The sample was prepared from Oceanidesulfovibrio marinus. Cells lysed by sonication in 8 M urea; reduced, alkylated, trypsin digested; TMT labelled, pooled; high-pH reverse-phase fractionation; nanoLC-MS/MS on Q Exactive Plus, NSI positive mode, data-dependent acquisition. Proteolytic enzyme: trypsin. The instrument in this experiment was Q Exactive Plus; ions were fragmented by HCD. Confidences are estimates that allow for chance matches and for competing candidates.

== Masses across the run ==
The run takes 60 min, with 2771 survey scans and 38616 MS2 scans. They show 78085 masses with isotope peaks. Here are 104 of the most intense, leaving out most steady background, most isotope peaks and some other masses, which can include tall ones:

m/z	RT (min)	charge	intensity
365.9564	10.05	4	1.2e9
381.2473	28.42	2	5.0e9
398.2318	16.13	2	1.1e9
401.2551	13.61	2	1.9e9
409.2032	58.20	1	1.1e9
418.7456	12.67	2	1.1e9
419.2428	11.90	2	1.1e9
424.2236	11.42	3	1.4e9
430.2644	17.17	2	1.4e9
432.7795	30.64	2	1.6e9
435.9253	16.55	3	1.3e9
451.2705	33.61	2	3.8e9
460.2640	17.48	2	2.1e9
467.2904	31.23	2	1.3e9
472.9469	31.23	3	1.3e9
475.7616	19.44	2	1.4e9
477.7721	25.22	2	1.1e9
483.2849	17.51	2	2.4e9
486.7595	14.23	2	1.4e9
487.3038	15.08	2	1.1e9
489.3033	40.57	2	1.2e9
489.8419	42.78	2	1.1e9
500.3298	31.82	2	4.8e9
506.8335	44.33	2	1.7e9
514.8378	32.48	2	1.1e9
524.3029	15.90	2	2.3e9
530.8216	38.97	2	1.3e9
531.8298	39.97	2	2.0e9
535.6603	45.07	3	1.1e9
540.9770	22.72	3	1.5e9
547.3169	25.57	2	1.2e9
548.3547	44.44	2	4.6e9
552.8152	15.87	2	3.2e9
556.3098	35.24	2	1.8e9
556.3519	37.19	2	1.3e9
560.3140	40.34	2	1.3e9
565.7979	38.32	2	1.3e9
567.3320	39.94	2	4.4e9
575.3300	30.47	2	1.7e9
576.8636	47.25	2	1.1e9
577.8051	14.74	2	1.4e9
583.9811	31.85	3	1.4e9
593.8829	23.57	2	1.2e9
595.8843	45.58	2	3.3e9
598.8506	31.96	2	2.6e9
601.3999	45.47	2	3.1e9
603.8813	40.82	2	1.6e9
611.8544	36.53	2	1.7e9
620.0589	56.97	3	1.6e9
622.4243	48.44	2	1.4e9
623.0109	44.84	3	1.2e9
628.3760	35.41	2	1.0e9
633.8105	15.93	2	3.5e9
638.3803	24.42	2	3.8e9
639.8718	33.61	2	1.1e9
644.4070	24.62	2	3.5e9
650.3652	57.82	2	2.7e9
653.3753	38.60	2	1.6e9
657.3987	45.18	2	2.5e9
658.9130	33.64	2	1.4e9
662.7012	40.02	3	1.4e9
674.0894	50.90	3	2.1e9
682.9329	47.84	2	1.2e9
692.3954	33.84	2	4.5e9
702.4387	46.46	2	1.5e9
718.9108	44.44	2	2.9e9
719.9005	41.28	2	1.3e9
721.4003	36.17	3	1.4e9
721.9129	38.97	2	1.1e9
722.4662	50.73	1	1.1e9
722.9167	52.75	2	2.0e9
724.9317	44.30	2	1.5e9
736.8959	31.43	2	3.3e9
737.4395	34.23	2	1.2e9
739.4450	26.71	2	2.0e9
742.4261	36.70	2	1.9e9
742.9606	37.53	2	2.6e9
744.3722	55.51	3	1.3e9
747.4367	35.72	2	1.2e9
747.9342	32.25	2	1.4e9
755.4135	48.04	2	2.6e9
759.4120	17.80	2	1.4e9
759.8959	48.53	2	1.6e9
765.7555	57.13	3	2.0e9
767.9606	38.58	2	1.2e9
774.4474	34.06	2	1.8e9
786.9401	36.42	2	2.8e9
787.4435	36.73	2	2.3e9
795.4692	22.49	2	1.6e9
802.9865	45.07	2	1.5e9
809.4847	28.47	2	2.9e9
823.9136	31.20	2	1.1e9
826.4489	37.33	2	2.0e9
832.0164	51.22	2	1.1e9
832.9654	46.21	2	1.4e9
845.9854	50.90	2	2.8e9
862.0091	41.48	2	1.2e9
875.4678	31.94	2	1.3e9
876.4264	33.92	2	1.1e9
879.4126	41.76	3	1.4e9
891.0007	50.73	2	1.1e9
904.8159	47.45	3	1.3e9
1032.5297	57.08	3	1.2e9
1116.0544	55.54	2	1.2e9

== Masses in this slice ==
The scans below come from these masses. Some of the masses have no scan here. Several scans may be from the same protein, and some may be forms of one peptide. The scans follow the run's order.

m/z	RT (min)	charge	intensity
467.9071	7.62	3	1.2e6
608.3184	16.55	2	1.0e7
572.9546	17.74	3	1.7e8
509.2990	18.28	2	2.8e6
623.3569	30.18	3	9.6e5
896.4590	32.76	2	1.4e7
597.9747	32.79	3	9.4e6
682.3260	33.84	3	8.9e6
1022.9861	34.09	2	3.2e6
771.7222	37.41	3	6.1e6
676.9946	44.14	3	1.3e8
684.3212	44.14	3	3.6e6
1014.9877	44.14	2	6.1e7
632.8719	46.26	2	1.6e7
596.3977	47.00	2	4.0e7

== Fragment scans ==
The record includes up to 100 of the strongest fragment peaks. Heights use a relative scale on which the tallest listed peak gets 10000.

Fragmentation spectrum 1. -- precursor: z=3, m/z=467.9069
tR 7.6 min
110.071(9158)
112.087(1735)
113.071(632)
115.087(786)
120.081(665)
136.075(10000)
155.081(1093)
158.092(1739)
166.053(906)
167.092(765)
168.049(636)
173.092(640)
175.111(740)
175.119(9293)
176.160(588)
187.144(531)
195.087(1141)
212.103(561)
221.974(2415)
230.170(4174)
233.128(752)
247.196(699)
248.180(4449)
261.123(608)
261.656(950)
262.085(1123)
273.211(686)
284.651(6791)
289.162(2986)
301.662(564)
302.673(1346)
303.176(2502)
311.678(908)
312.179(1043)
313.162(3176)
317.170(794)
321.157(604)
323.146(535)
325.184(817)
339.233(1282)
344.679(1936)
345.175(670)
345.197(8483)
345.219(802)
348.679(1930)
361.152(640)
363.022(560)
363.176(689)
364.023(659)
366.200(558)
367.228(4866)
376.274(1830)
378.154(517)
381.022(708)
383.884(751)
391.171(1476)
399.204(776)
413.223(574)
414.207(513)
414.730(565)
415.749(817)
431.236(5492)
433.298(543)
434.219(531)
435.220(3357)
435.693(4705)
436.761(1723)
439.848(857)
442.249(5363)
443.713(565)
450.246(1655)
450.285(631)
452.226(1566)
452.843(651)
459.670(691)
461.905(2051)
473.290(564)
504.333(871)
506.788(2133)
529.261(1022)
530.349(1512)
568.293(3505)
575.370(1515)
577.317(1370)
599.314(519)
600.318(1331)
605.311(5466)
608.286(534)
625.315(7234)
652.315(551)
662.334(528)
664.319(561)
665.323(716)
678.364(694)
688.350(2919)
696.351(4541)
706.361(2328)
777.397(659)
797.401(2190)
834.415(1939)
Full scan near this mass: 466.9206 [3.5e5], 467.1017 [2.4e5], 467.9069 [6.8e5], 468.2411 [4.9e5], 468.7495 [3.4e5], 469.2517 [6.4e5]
Proposed peptide: (+229.16)-DPYTAGHQQR
Chance of being right: 99%
Fragment matches:
175.119 y1
303.176 y2
431.236 y3
568.293 y4
284.651 y4^2+
625.315 y5
313.162 y5^2+
696.351 y6
348.679 y6^2+
797.401 y7
399.204 y7^2+
529.261 y9^2+
345.197 b1
442.249 b2
605.311 b3
706.361 b4
777.397 b5
834.415 b6
158.092 y1-NH3
413.223 y3-H2O
414.207 y3-NH3
608.286 y5-NH3
688.350 b4-H2O
577.317 a3
678.364 a4
461.905 prec-H2O^3+
155.081 internal TA-H2O
167.092 internal GH-CO
173.092 internal TA
195.087 internal GH
233.128 internal PY-CO
261.123 internal PY
323.146 internal GHQ
110.071 immonium H
112.087 immonium R-NH3
136.075 immonium Y
230.170 whole tag

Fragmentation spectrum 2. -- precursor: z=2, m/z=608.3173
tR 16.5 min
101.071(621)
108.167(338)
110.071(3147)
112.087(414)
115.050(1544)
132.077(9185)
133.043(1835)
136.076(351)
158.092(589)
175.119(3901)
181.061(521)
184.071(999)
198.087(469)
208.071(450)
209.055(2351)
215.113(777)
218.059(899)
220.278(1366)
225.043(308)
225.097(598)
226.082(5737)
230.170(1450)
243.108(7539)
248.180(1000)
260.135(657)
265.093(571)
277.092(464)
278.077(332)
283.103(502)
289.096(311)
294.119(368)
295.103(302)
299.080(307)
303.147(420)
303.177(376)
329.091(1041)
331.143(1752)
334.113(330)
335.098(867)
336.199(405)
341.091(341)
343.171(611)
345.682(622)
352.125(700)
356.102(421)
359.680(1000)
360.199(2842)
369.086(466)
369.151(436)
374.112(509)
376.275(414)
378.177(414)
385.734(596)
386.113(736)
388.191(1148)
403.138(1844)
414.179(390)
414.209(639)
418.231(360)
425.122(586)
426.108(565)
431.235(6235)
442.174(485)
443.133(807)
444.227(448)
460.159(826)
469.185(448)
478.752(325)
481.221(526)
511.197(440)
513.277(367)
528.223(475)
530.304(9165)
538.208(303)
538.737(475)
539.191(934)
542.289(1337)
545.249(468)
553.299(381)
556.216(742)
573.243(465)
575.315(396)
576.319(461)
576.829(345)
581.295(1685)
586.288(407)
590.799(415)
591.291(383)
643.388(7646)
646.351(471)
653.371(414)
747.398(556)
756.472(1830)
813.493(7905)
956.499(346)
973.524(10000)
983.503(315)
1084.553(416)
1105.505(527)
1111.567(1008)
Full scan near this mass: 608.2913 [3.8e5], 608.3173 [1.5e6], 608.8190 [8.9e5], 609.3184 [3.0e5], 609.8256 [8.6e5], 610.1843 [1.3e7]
Proposed peptide: NQC(+57.02)GLIVAGQR
Chance of being right: 99%
Fragment matches:
175.119 y1
303.177 y2
360.199 y3
431.235 y4
530.304 y5
643.388 y6
756.472 y7
813.493 y8
973.524 y9
243.108 b2
403.138 b3
460.159 b4
573.243 b5
158.092 y1-NH3
343.171 y3-NH3
414.209 y4-NH3
513.277 y5-NH3
956.499 y9-NH3
478.752 y9-NH3^2+
1084.553 y10-NH3
225.097 b2-H2O
226.082 b2-NH3
386.113 b3-NH3
443.133 b4-NH3
556.216 b5-NH3
215.113 a2
545.249 a5
218.059 internal C(+57.02)G
289.096 internal QC(+57.02)
331.143 internal C(+57.02)GL
444.227 internal C(+57.02)GLI
101.071 immonium Q
112.087 immonium R-NH3
133.043 immonium C(cam)

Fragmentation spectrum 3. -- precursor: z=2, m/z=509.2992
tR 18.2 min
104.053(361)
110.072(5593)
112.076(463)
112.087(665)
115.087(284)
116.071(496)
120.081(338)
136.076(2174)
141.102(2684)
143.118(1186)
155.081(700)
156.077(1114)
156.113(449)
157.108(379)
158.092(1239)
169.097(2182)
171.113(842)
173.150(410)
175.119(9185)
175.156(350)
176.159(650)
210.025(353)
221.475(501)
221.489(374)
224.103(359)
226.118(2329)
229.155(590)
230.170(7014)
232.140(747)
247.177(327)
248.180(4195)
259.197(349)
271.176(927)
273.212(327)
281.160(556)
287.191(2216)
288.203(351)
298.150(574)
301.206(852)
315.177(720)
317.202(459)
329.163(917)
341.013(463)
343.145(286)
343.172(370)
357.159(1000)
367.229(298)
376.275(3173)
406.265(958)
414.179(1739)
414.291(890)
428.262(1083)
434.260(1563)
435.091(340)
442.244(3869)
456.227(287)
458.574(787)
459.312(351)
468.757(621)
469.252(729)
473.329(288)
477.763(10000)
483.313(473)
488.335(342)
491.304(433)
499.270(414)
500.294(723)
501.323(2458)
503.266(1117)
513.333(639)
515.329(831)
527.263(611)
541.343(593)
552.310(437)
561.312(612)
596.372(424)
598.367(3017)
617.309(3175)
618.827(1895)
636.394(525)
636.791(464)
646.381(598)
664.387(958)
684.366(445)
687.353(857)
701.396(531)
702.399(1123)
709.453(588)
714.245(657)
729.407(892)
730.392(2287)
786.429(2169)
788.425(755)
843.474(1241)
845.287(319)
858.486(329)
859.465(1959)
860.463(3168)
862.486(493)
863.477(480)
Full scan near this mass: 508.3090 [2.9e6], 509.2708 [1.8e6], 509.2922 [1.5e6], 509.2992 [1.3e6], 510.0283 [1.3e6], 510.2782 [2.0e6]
Proposed peptide: (+229.16)-SGENILR
Chance of being right: 90%
Fragment matches:
175.119 y1
288.203 y2
515.329 y4
701.396 y6
317.202 b1
503.266 b3
617.309 b4
730.392 b5
843.474 b6
157.108 y1-H2O
158.092 y1-NH3
271.176 y2-NH3
684.366 y6-NH3
702.399 a5
500.294 prec-H2O^2+
112.087 immonium R-NH3
230.170 whole tag

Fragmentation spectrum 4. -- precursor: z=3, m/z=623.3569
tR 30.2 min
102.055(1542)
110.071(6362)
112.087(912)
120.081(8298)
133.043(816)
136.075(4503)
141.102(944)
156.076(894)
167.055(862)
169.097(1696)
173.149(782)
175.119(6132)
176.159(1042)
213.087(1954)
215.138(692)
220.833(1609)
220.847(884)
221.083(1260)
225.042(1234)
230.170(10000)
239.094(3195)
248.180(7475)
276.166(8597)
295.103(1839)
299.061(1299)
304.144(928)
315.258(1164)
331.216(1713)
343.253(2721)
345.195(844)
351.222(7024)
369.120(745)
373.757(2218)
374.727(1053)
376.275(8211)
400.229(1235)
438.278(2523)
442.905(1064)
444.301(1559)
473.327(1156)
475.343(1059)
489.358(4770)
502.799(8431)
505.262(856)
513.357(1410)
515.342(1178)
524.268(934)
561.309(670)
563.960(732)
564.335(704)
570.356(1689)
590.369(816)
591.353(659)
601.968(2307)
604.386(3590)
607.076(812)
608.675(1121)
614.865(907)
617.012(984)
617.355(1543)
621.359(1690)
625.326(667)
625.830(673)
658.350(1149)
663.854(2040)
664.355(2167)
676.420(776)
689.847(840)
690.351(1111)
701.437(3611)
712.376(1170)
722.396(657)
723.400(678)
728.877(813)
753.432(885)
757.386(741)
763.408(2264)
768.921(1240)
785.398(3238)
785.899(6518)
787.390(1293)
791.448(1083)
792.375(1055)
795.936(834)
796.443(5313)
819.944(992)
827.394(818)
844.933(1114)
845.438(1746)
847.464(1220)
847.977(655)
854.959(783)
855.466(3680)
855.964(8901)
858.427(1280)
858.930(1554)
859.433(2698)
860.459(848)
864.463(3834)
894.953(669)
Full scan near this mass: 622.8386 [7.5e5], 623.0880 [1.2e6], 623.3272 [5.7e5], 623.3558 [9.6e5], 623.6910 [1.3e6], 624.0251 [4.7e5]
Proposed peptide: (+229.16)-LTAYADEETLK(+229.16)R
Chance of being right: 98%
Fragment matches:
175.119 y1
373.757 y4^2+
438.278 y5^2+
502.799 y6^2+
763.408 y11^2+
343.253 b1
444.301 b2
515.342 b3
864.463 b6
847.464 b11^2+
315.258 a1
617.355 prec-H2O^3+
102.055 immonium E
112.087 immonium R-NH3
136.075 immonium Y
230.170 whole tag

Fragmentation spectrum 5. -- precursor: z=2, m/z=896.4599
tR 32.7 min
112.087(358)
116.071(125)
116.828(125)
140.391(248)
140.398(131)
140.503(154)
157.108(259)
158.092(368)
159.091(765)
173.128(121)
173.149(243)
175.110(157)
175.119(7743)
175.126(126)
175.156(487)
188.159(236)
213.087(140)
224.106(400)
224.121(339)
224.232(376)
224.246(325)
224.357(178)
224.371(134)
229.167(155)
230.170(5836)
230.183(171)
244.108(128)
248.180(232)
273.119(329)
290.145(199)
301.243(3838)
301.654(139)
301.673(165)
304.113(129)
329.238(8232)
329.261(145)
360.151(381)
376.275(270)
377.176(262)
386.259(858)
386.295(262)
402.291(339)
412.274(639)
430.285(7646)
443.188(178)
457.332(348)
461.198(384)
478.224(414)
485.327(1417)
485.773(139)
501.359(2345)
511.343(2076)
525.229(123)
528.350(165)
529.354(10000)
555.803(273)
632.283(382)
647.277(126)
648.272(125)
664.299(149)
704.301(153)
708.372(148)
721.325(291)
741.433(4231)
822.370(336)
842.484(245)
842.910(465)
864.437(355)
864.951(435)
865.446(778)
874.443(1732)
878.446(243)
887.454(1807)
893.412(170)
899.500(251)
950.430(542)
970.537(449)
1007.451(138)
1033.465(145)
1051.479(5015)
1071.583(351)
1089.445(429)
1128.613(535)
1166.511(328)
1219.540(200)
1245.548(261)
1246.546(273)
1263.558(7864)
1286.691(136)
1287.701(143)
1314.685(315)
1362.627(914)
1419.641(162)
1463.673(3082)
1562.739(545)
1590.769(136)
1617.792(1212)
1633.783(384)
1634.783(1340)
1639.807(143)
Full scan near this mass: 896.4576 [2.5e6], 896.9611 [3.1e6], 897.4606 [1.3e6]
Proposed peptide: (+229.16)-VTVPDTGATGWTSDR
Chance of being right: 99%
Fragment matches:
175.119 y1
290.145 y2
377.176 y3
478.224 y4
664.299 y5
721.325 y6
822.370 y7
893.412 y8
950.430 y9
1051.479 y10
1166.511 y11
1263.558 y12
632.283 y12^2+
1362.627 y13
1463.673 y14
329.238 b1
430.285 b2
529.354 b3
741.433 b5
842.484 b6
899.500 b7
970.537 b8
1071.583 b9
1128.613 b10
1314.685 b11
1617.792 b14
157.108 y1-H2O
158.092 y1-NH3
273.119 y2-NH3
360.151 y3-NH3
461.198 y4-NH3
647.277 y5-NH3
704.301 y6-NH3
1033.465 y10-H2O
1245.548 y12-H2O
412.274 b2-H2O
511.343 b3-H2O
301.243 a1
402.291 a2
501.359 a3
1286.691 a11
887.454 prec-H2O^2+
213.087 internal PD
244.108 internal GW
304.113 internal TSD
112.087 immonium R-NH3
159.091 immonium W
230.170 whole tag
1246.546 y12-H2O isotope
1287.701 a11 isotope

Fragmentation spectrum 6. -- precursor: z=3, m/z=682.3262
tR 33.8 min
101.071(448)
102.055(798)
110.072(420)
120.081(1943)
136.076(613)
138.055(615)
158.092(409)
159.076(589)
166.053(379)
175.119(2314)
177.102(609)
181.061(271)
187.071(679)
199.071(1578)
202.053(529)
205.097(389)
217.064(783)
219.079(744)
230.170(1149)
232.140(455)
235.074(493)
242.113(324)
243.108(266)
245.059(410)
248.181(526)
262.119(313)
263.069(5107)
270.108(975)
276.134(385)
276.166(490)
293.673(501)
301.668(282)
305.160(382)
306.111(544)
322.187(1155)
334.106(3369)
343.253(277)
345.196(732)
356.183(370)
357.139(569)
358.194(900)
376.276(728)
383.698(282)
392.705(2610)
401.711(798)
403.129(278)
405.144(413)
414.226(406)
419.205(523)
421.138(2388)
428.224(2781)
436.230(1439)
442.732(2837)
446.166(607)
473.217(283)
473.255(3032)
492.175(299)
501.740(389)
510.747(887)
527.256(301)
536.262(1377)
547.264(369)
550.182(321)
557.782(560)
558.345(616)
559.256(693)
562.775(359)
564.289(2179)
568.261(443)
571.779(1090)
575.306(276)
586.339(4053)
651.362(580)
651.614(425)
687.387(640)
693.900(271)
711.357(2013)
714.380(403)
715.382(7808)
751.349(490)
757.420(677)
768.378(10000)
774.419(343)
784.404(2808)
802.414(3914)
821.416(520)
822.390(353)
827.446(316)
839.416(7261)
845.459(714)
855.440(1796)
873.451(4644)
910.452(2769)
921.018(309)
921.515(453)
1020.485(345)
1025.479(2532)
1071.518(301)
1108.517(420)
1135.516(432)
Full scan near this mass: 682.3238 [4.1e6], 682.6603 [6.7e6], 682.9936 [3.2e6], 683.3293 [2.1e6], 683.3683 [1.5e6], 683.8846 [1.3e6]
Proposed peptide: (+229.16)-DQLESAM(+15.99)DAAGFQNFR
Chance of being right: 99%
Fragment matches:
175.119 y1
322.187 y2
436.230 y3
564.289 y4
711.357 y5
356.183 y5^2+
768.378 y6
839.416 y7
910.452 y8
1025.479 y9
345.196 b1
473.255 b2
586.339 b3
715.382 b4
802.414 b5
873.451 b6
1020.485 b7
1135.516 b8
158.092 y1-NH3
305.160 y2-NH3
419.205 y3-NH3
547.264 y4-NH3
751.349 y6-NH3
822.390 y7-NH3
1108.517 y10-CH4SO
784.404 b5-H2O
855.440 b6-H2O
1071.518 b8-CH4SO
558.345 a3
687.387 a4
774.419 a5
845.459 a6
159.076 internal SA
177.102 internal GF-CO
187.071 internal DA
205.097 internal GF
219.079 internal AM(+15.99)
235.074 internal M(+15.99)D-CO
243.108 internal QN
262.119 internal NF
263.069 internal M(+15.99)D
276.134 internal FQ
306.111 internal SAM(+15.99)
334.106 internal AM(+15.99)D
405.144 internal AM(+15.99)DA
421.138 internal SAM(+15.99)D
101.071 immonium Q
102.055 immonium E
120.081 immonium F
230.170 whole tag

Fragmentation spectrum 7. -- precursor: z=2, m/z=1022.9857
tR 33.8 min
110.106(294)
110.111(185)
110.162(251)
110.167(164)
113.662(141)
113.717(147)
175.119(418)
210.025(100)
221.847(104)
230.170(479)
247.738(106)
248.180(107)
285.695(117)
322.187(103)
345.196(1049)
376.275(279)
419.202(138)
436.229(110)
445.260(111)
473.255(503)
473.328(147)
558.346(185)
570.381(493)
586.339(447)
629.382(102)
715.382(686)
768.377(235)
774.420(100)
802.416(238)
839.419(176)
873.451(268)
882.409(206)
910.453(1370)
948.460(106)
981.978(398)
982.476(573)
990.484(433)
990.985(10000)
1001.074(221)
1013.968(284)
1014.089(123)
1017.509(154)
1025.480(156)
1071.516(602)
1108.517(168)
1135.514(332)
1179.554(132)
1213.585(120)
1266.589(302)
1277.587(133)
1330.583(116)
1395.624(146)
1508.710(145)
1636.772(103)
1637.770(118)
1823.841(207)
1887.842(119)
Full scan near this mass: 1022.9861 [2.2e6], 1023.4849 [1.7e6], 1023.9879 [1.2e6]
The same neutral mass as scan 6, in a different charge state and at about the same time. Shared peaks include scan 6's b8, y1, y2, y3, y6, y7, y8 and y9.
Proposed peptide: (+229.16)-DQLESAM(+15.99)DAAGFQNFR
Chance of being right: 99%
Fragment matches:
175.119 y1
322.187 y2
436.229 y3
768.377 y6
839.419 y7
910.453 y8
1025.480 y9
1330.583 y12
345.196 b1
473.255 b2
586.339 b3
715.382 b4
802.416 b5
873.451 b6
1135.514 b8
1277.587 b10
419.202 y3-NH3
1108.517 y10-CH4SO
1179.554 y11-CH4SO
1266.589 y12-CH4SO
1395.624 y13-CH4SO
1508.710 y14-CH4SO
1636.772 y15-CH4SO
1071.516 b8-CH4SO
1213.585 b10-CH4SO
445.260 a2
558.346 a3
774.420 a5
990.985 prec-CH4SO^2+
1013.968 prec-H2O^2+
230.170 whole tag
1637.770 y15-CH4SO isotope

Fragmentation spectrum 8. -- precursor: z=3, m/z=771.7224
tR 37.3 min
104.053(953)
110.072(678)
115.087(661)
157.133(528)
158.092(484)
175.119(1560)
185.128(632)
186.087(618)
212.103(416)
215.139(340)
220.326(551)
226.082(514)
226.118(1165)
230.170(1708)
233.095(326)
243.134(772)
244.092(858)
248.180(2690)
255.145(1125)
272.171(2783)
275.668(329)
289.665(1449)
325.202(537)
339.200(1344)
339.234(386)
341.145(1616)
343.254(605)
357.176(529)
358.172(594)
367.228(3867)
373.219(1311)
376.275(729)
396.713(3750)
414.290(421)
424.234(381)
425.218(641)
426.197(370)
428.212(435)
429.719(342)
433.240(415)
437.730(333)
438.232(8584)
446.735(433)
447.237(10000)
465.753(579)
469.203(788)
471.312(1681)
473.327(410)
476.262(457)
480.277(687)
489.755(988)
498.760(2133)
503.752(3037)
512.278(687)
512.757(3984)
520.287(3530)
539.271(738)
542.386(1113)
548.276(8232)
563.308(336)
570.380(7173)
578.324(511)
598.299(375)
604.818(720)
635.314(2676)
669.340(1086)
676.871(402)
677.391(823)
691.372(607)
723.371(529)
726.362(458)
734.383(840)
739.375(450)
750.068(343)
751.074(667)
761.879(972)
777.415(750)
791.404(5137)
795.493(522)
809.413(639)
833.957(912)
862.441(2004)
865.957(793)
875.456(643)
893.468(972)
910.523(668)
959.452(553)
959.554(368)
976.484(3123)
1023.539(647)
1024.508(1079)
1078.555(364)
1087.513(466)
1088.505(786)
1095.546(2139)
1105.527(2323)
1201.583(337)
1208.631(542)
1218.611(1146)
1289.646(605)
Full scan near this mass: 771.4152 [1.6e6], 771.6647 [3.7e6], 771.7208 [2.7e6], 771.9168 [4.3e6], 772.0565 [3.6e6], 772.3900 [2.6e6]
Proposed peptide: (+229.16)-HPNVDTMALENAGVDFTPR
Chance of being right: 99%
Fragment matches:
175.119 y1
272.171 y2
373.219 y3
520.287 y4
635.314 y5
734.383 y6
791.404 y7
862.441 y8
976.484 y9
1105.527 y10
1218.611 y11
1289.646 y12
367.228 b1
578.324 b3
289.665 b3^2+
677.391 b4
339.200 b4^2+
396.713 b5^2+
893.468 b6
447.237 b6^2+
1024.508 b7
512.757 b7^2+
1095.546 b8
548.276 b8^2+
1208.631 b9
604.818 b9^2+
669.340 b10^2+
726.362 b11^2+
761.879 b12^2+
158.092 y1-NH3
255.145 y2-NH3
959.452 y9-NH3
1087.513 y10-H2O
1088.505 y10-NH3
1201.583 y11-NH3
875.456 b6-H2O
438.232 b6-H2O^2+
503.752 b7-H2O^2+
539.271 b8-H2O^2+
339.234 a1
157.133 internal AL-CO
185.128 internal AL
186.087 internal NA
212.103 internal PN
215.139 internal LE-CO
226.082 internal EN-H2O
233.095 internal TM
243.134 internal LE
244.092 internal EN
357.176 internal LEN
426.197 internal PNVD
428.212 internal ALEN
104.053 immonium M
110.072 immonium H
230.170 whole tag

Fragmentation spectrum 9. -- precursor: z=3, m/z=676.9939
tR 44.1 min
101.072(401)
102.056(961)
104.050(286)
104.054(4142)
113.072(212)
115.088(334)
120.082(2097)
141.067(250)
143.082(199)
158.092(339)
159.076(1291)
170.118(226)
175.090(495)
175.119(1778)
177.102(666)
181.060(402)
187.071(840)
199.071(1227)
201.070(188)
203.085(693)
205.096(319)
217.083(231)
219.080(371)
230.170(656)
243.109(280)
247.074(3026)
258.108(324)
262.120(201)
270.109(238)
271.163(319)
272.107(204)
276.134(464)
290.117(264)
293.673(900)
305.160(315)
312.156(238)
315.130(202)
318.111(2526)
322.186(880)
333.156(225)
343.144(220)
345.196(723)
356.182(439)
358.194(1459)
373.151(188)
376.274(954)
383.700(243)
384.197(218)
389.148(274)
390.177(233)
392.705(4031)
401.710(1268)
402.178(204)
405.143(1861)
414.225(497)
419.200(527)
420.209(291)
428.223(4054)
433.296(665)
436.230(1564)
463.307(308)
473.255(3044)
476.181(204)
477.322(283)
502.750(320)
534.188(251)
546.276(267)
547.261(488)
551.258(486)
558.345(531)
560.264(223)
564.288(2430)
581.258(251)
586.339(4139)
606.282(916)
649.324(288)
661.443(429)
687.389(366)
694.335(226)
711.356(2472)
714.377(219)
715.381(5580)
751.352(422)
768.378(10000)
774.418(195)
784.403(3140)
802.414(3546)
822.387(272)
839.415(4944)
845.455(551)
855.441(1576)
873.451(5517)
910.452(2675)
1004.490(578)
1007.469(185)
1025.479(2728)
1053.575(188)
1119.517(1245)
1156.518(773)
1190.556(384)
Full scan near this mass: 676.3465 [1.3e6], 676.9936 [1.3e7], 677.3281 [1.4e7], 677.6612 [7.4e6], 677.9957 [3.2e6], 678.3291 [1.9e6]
Against scan 6, this peptide measures about 16.00 Da lighter. Shared peaks include that scan's y3, y4, y5, y5^2+, y6, y7, y8 and y9. Shifted by that mass: scan 6's b7 to 1004.490, b8 to 1119.517.
Proposed peptide: (+229.16)-DQLESAMDAAGFQNFR
Chance of being right: 99%
Fragment matches:
175.119 y1
322.186 y2
436.230 y3
564.288 y4
711.356 y5
356.182 y5^2+
768.378 y6
839.415 y7
420.209 y7^2+
910.452 y8
1025.479 y9
1156.518 y10
345.196 b1
473.255 b2
586.339 b3
715.381 b4
802.414 b5
873.451 b6
1004.490 b7
1119.517 b8
1190.556 b9
158.092 y1-NH3
305.160 y2-NH3
419.200 y3-NH3
546.276 y4-H2O
547.261 y4-NH3
694.335 y5-NH3
751.352 y6-NH3
822.387 y7-NH3
1007.469 y9-H2O
784.403 b5-H2O
855.441 b6-H2O
558.345 a3
687.389 a4
774.418 a5
845.455 a6
115.088 internal AA-CO
141.067 internal SA-H2O
143.082 internal AA
159.076 internal SA
175.090 internal AM-CO
177.102 internal GF-CO
187.071 internal DA
199.071 internal ES-H2O
203.085 internal AM
205.096 internal GF
217.083 internal ES
219.080 internal MD-CO
243.109 internal QN
247.074 internal MD
258.108 internal DAA
262.120 internal NF
272.107 internal SAM-H2O
276.134 internal FQ
290.117 internal SAM
315.130 internal DAAG
318.111 internal AMD
333.156 internal GFQ
389.148 internal AMDA
390.177 internal FQN
405.143 internal SAMD
101.072 immonium Q
102.056 immonium E
104.054 immonium M
120.082 immonium F
230.170 whole tag

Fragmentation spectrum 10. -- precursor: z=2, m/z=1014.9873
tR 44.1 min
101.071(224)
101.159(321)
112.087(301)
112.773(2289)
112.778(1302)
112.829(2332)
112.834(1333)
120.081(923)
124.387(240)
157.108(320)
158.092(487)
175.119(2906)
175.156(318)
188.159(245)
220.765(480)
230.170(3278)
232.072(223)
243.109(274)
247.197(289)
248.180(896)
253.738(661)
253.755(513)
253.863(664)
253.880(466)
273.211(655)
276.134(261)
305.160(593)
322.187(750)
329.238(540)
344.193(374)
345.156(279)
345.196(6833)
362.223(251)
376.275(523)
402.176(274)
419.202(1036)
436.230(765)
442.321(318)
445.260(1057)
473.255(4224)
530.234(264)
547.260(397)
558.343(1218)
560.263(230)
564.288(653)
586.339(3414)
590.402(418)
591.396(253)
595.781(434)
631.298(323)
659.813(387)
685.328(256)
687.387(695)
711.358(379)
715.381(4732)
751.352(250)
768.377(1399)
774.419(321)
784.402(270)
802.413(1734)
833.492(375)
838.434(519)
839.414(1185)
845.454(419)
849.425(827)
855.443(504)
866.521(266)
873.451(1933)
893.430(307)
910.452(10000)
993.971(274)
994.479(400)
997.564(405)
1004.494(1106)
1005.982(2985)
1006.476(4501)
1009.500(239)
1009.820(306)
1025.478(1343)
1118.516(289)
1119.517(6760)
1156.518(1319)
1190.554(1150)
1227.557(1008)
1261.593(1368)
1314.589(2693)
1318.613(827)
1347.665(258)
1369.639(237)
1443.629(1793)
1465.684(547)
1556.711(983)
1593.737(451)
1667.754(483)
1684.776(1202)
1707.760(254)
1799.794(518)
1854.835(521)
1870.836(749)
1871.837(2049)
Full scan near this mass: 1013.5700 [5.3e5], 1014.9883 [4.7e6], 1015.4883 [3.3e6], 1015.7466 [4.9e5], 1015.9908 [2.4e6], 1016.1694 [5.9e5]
The same neutral mass as scan 9, in a different charge state and at about the same time. The peaks in common include that scan's y3, y4, y5, y6, y7, y8, y9 and y10.
Proposed peptide: (+229.16)-DQLESAMDAAGFQNFR
Chance of being right: 99%
Fragment matches:
175.119 y1
322.187 y2
436.230 y3
564.288 y4
711.358 y5
768.377 y6
839.414 y7
910.452 y8
1025.478 y9
1156.518 y10
1227.557 y11
1314.589 y12
1443.629 y13
1556.711 y14
1684.776 y15
345.196 b1
473.255 b2
586.339 b3
715.381 b4
802.413 b5
873.451 b6
1004.494 b7
1119.517 b8
1190.554 b9
1261.593 b10
1318.613 b11
1465.684 b12
1593.737 b13
1854.835 b15
157.108 y1-H2O
158.092 y1-NH3
305.160 y2-NH3
419.202 y3-NH3
547.260 y4-NH3
751.352 y6-NH3
893.430 y8-NH3
1667.754 y15-NH3
784.402 b5-H2O
855.443 b6-H2O
445.260 a2
558.343 a3
687.387 a4
774.419 a5
845.454 a6
1005.982 prec-H2O^2+
1006.476 prec-NH3^2+
243.109 internal QN
276.134 internal FQ
101.071 immonium Q
112.087 immonium R-NH3
120.081 immonium F
230.170 whole tag

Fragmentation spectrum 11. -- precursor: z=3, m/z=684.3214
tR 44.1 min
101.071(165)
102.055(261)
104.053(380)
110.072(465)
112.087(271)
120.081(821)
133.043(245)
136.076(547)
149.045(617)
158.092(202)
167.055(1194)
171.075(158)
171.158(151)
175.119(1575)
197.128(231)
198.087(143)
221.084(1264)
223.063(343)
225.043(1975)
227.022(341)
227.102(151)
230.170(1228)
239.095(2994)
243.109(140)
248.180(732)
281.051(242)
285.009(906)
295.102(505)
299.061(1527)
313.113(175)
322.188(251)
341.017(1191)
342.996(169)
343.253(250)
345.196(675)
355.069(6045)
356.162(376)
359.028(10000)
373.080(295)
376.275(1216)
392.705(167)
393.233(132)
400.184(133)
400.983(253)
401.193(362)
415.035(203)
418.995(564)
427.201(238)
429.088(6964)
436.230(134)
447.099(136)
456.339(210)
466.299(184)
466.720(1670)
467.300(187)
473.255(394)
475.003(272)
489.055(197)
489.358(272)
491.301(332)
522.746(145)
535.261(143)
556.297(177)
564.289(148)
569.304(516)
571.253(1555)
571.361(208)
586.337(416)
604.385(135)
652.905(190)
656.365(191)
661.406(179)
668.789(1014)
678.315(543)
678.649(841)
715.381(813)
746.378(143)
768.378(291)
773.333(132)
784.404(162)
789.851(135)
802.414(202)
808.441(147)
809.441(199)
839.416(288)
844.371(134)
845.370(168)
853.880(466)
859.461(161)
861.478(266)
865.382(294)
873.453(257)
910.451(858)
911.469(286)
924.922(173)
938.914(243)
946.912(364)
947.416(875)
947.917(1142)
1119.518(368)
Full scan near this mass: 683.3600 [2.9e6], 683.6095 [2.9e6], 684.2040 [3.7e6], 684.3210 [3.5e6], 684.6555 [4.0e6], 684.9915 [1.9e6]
Relative to scan 10, the neutral mass is about 21.98 Da heavier. The peaks in common include that scan's b6, y1, y2, y3, y4, y6, y7 and y8.
Proposed peptide: (+229.16)-DQLESAMDAAGFQNFR + a sodium ion in place of a proton (+21.982 Da) (site open)
Chance of being right: 90%
Fragment matches:
175.119 y1
322.188 y2
436.230 y3
564.289 y4
768.378 y6
839.416 y7
910.451 y8
668.789 y12^2+
789.851 y14^2+
853.880 y15^2+
345.196 b1
473.255 b2
586.337 b3
715.381 b4
802.414 b5
873.453 b6
158.092 y1-NH3
845.370 y15-NH3^2+
784.404 b5-H2O
678.315 prec-H2O^3+
678.649 prec-NH3^3+
101.071 immonium Q
102.055 immonium E
104.053 immonium M
112.087 immonium R-NH3
120.081 immonium F
230.170 whole tag

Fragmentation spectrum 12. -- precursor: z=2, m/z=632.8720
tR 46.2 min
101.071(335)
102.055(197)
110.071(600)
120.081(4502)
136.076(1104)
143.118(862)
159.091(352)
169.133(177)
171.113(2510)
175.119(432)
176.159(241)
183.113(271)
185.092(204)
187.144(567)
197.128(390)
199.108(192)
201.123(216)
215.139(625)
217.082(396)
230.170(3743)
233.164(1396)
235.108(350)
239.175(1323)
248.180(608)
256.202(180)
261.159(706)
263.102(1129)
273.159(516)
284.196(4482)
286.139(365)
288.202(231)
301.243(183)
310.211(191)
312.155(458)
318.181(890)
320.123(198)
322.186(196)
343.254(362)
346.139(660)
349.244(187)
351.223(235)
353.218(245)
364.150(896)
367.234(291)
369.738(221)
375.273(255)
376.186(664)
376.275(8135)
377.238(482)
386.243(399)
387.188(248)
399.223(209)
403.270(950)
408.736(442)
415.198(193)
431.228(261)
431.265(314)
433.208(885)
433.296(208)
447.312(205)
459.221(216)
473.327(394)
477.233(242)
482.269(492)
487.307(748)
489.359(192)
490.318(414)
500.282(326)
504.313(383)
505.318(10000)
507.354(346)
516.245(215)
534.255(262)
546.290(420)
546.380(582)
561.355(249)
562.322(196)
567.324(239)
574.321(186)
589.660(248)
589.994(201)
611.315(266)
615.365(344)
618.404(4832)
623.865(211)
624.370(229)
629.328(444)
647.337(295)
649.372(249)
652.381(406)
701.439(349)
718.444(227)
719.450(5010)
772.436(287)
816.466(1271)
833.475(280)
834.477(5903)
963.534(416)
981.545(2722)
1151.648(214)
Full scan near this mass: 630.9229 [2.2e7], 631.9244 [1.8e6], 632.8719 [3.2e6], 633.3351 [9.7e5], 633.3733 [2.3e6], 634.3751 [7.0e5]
Proposed peptide: LGLFDTLEK(+229.16)
Chance of being right: 99%
Fragment matches:
376.275 y1
505.318 y2
618.404 y3
719.450 y4
834.477 y5
981.545 y6
1151.648 y8
171.113 b2
284.196 b3
431.265 b4
546.290 b5
647.337 b6
487.307 y2-H2O
701.439 y4-H2O
351.223 y4-H2O^2+
816.466 y5-H2O
408.736 y5-H2O^2+
963.534 y6-H2O
482.269 y6-H2O^2+
567.324 y8-H2O^2+
629.328 b6-H2O
143.118 a2
256.202 a3
403.270 a4
623.865 prec-H2O^2+
187.144 internal TL-CO
197.128 internal TL-H2O
215.139 internal TL
217.082 internal DT
233.164 internal LF-CO
235.108 internal FD-CO
261.159 internal LF
263.102 internal FD
318.181 internal GLF
346.139 internal FDT-H2O
364.150 internal FDT
376.186 internal LFD
433.208 internal GLFD
477.233 internal LFDT
102.055 immonium E
120.081 immonium F
230.170 whole tag
624.370 prec-H2O^2+ isotope

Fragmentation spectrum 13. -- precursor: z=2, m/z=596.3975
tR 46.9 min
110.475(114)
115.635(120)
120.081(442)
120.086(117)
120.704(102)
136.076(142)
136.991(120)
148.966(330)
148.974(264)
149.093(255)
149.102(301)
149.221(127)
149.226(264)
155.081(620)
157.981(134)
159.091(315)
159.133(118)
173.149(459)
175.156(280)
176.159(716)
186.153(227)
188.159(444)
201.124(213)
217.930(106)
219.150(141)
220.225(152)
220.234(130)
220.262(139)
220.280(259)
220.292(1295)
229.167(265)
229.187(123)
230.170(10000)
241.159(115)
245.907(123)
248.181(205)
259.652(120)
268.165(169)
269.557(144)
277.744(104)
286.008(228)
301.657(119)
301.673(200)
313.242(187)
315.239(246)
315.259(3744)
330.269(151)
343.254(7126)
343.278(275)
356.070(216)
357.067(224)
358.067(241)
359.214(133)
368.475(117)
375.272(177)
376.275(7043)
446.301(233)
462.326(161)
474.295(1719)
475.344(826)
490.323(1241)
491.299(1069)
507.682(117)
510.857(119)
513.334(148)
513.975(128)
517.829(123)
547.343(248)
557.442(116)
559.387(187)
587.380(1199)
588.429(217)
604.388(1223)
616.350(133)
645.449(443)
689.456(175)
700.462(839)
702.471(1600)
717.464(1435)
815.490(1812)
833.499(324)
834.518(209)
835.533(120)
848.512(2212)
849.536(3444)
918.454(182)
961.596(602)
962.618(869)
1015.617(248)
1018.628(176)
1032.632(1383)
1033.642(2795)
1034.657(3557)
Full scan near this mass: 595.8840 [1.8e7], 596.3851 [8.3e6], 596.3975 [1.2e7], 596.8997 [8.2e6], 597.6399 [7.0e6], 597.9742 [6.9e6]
Proposed peptide: (+229.16)-IFGGLVK(+229.16)
Chance of being right: 99%
Fragment matches:
376.275 y1
475.344 y2
588.429 y3
645.449 y4
702.471 y5
849.536 y6
343.254 b1
490.323 b2
547.343 b3
315.259 a1
462.326 a2
120.081 immonium F
230.170 whole tag

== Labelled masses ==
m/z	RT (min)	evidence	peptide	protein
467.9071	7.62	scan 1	(+229.16)-DPYTAGHQQR	HD domain-containing protein (A0A6P1ZKZ5)
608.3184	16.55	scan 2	NQC(+57.02)GLIVAGQR	Methyltransferase (A0ABX6NI92)
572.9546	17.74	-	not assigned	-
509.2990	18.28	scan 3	(+229.16)-SGENILR	HD domain-containing protein (A0A6P1ZKZ5)
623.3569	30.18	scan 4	(+229.16)-LTAYADEETLK(+229.16)R	HD domain-containing protein (A0A6P1ZKZ5)
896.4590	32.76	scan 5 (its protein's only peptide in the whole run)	(+229.16)-VTVPDTGATGWTSDR	SH3 domain-containing protein (A0A6P1ZGY9) (rests on one peptide)
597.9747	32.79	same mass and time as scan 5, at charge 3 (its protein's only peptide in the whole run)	(+229.16)-VTVPDTGATGWTSDR	SH3 domain-containing protein (A0A6P1ZGY9) (rests on one peptide)
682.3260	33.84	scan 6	(+229.16)-DQLESAM(+15.99)DAAGFQNFR	Methyltransferase (A0ABX6NI92)
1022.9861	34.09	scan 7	(+229.16)-DQLESAM(+15.99)DAAGFQNFR	Methyltransferase (A0ABX6NI92)
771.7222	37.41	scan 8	(+229.16)-HPNVDTMALENAGVDFTPR	FAD-dependent oxidoreductase (A0ABX6NGM8)
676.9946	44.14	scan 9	(+229.16)-DQLESAMDAAGFQNFR	Methyltransferase (A0ABX6NI92)
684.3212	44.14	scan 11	(+229.16)-DQLESAMDAAGFQNFR with a sodium ion in place of a proton (+21.982 Da); the site is not settled	Methyltransferase (A0ABX6NI92)
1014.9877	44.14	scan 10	(+229.16)-DQLESAMDAAGFQNFR	Methyltransferase (A0ABX6NI92)
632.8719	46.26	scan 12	LGLFDTLEK(+229.16)	Methyltransferase (A0ABX6NI92)
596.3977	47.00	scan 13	(+229.16)-IFGGLVK(+229.16)	FAD-dependent oxidoreductase (A0ABX6NGM8)

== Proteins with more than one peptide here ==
- Scans 1, 3 and 4: 3 peptides of HD domain-containing protein (DQK91_10215, A0A6P1ZKZ5). These scans cover residues 82-93, 287-296 and 392-398 of its 459 residues.
- Scans 2, 6, 7, 9, 10, 11 and 12: 3 peptides of Methyltransferase (E8L03_11155, A0ABX6NI92). These scans cover residues 30-38, 302-317 and 324-334 of its 335 residues.
- Scans 8 and 13: 2 peptides of FAD-dependent oxidoreductase (E8L03_11030, A0ABX6NGM8). These scans cover residues 271-289 and 460-466 of its 489 residues.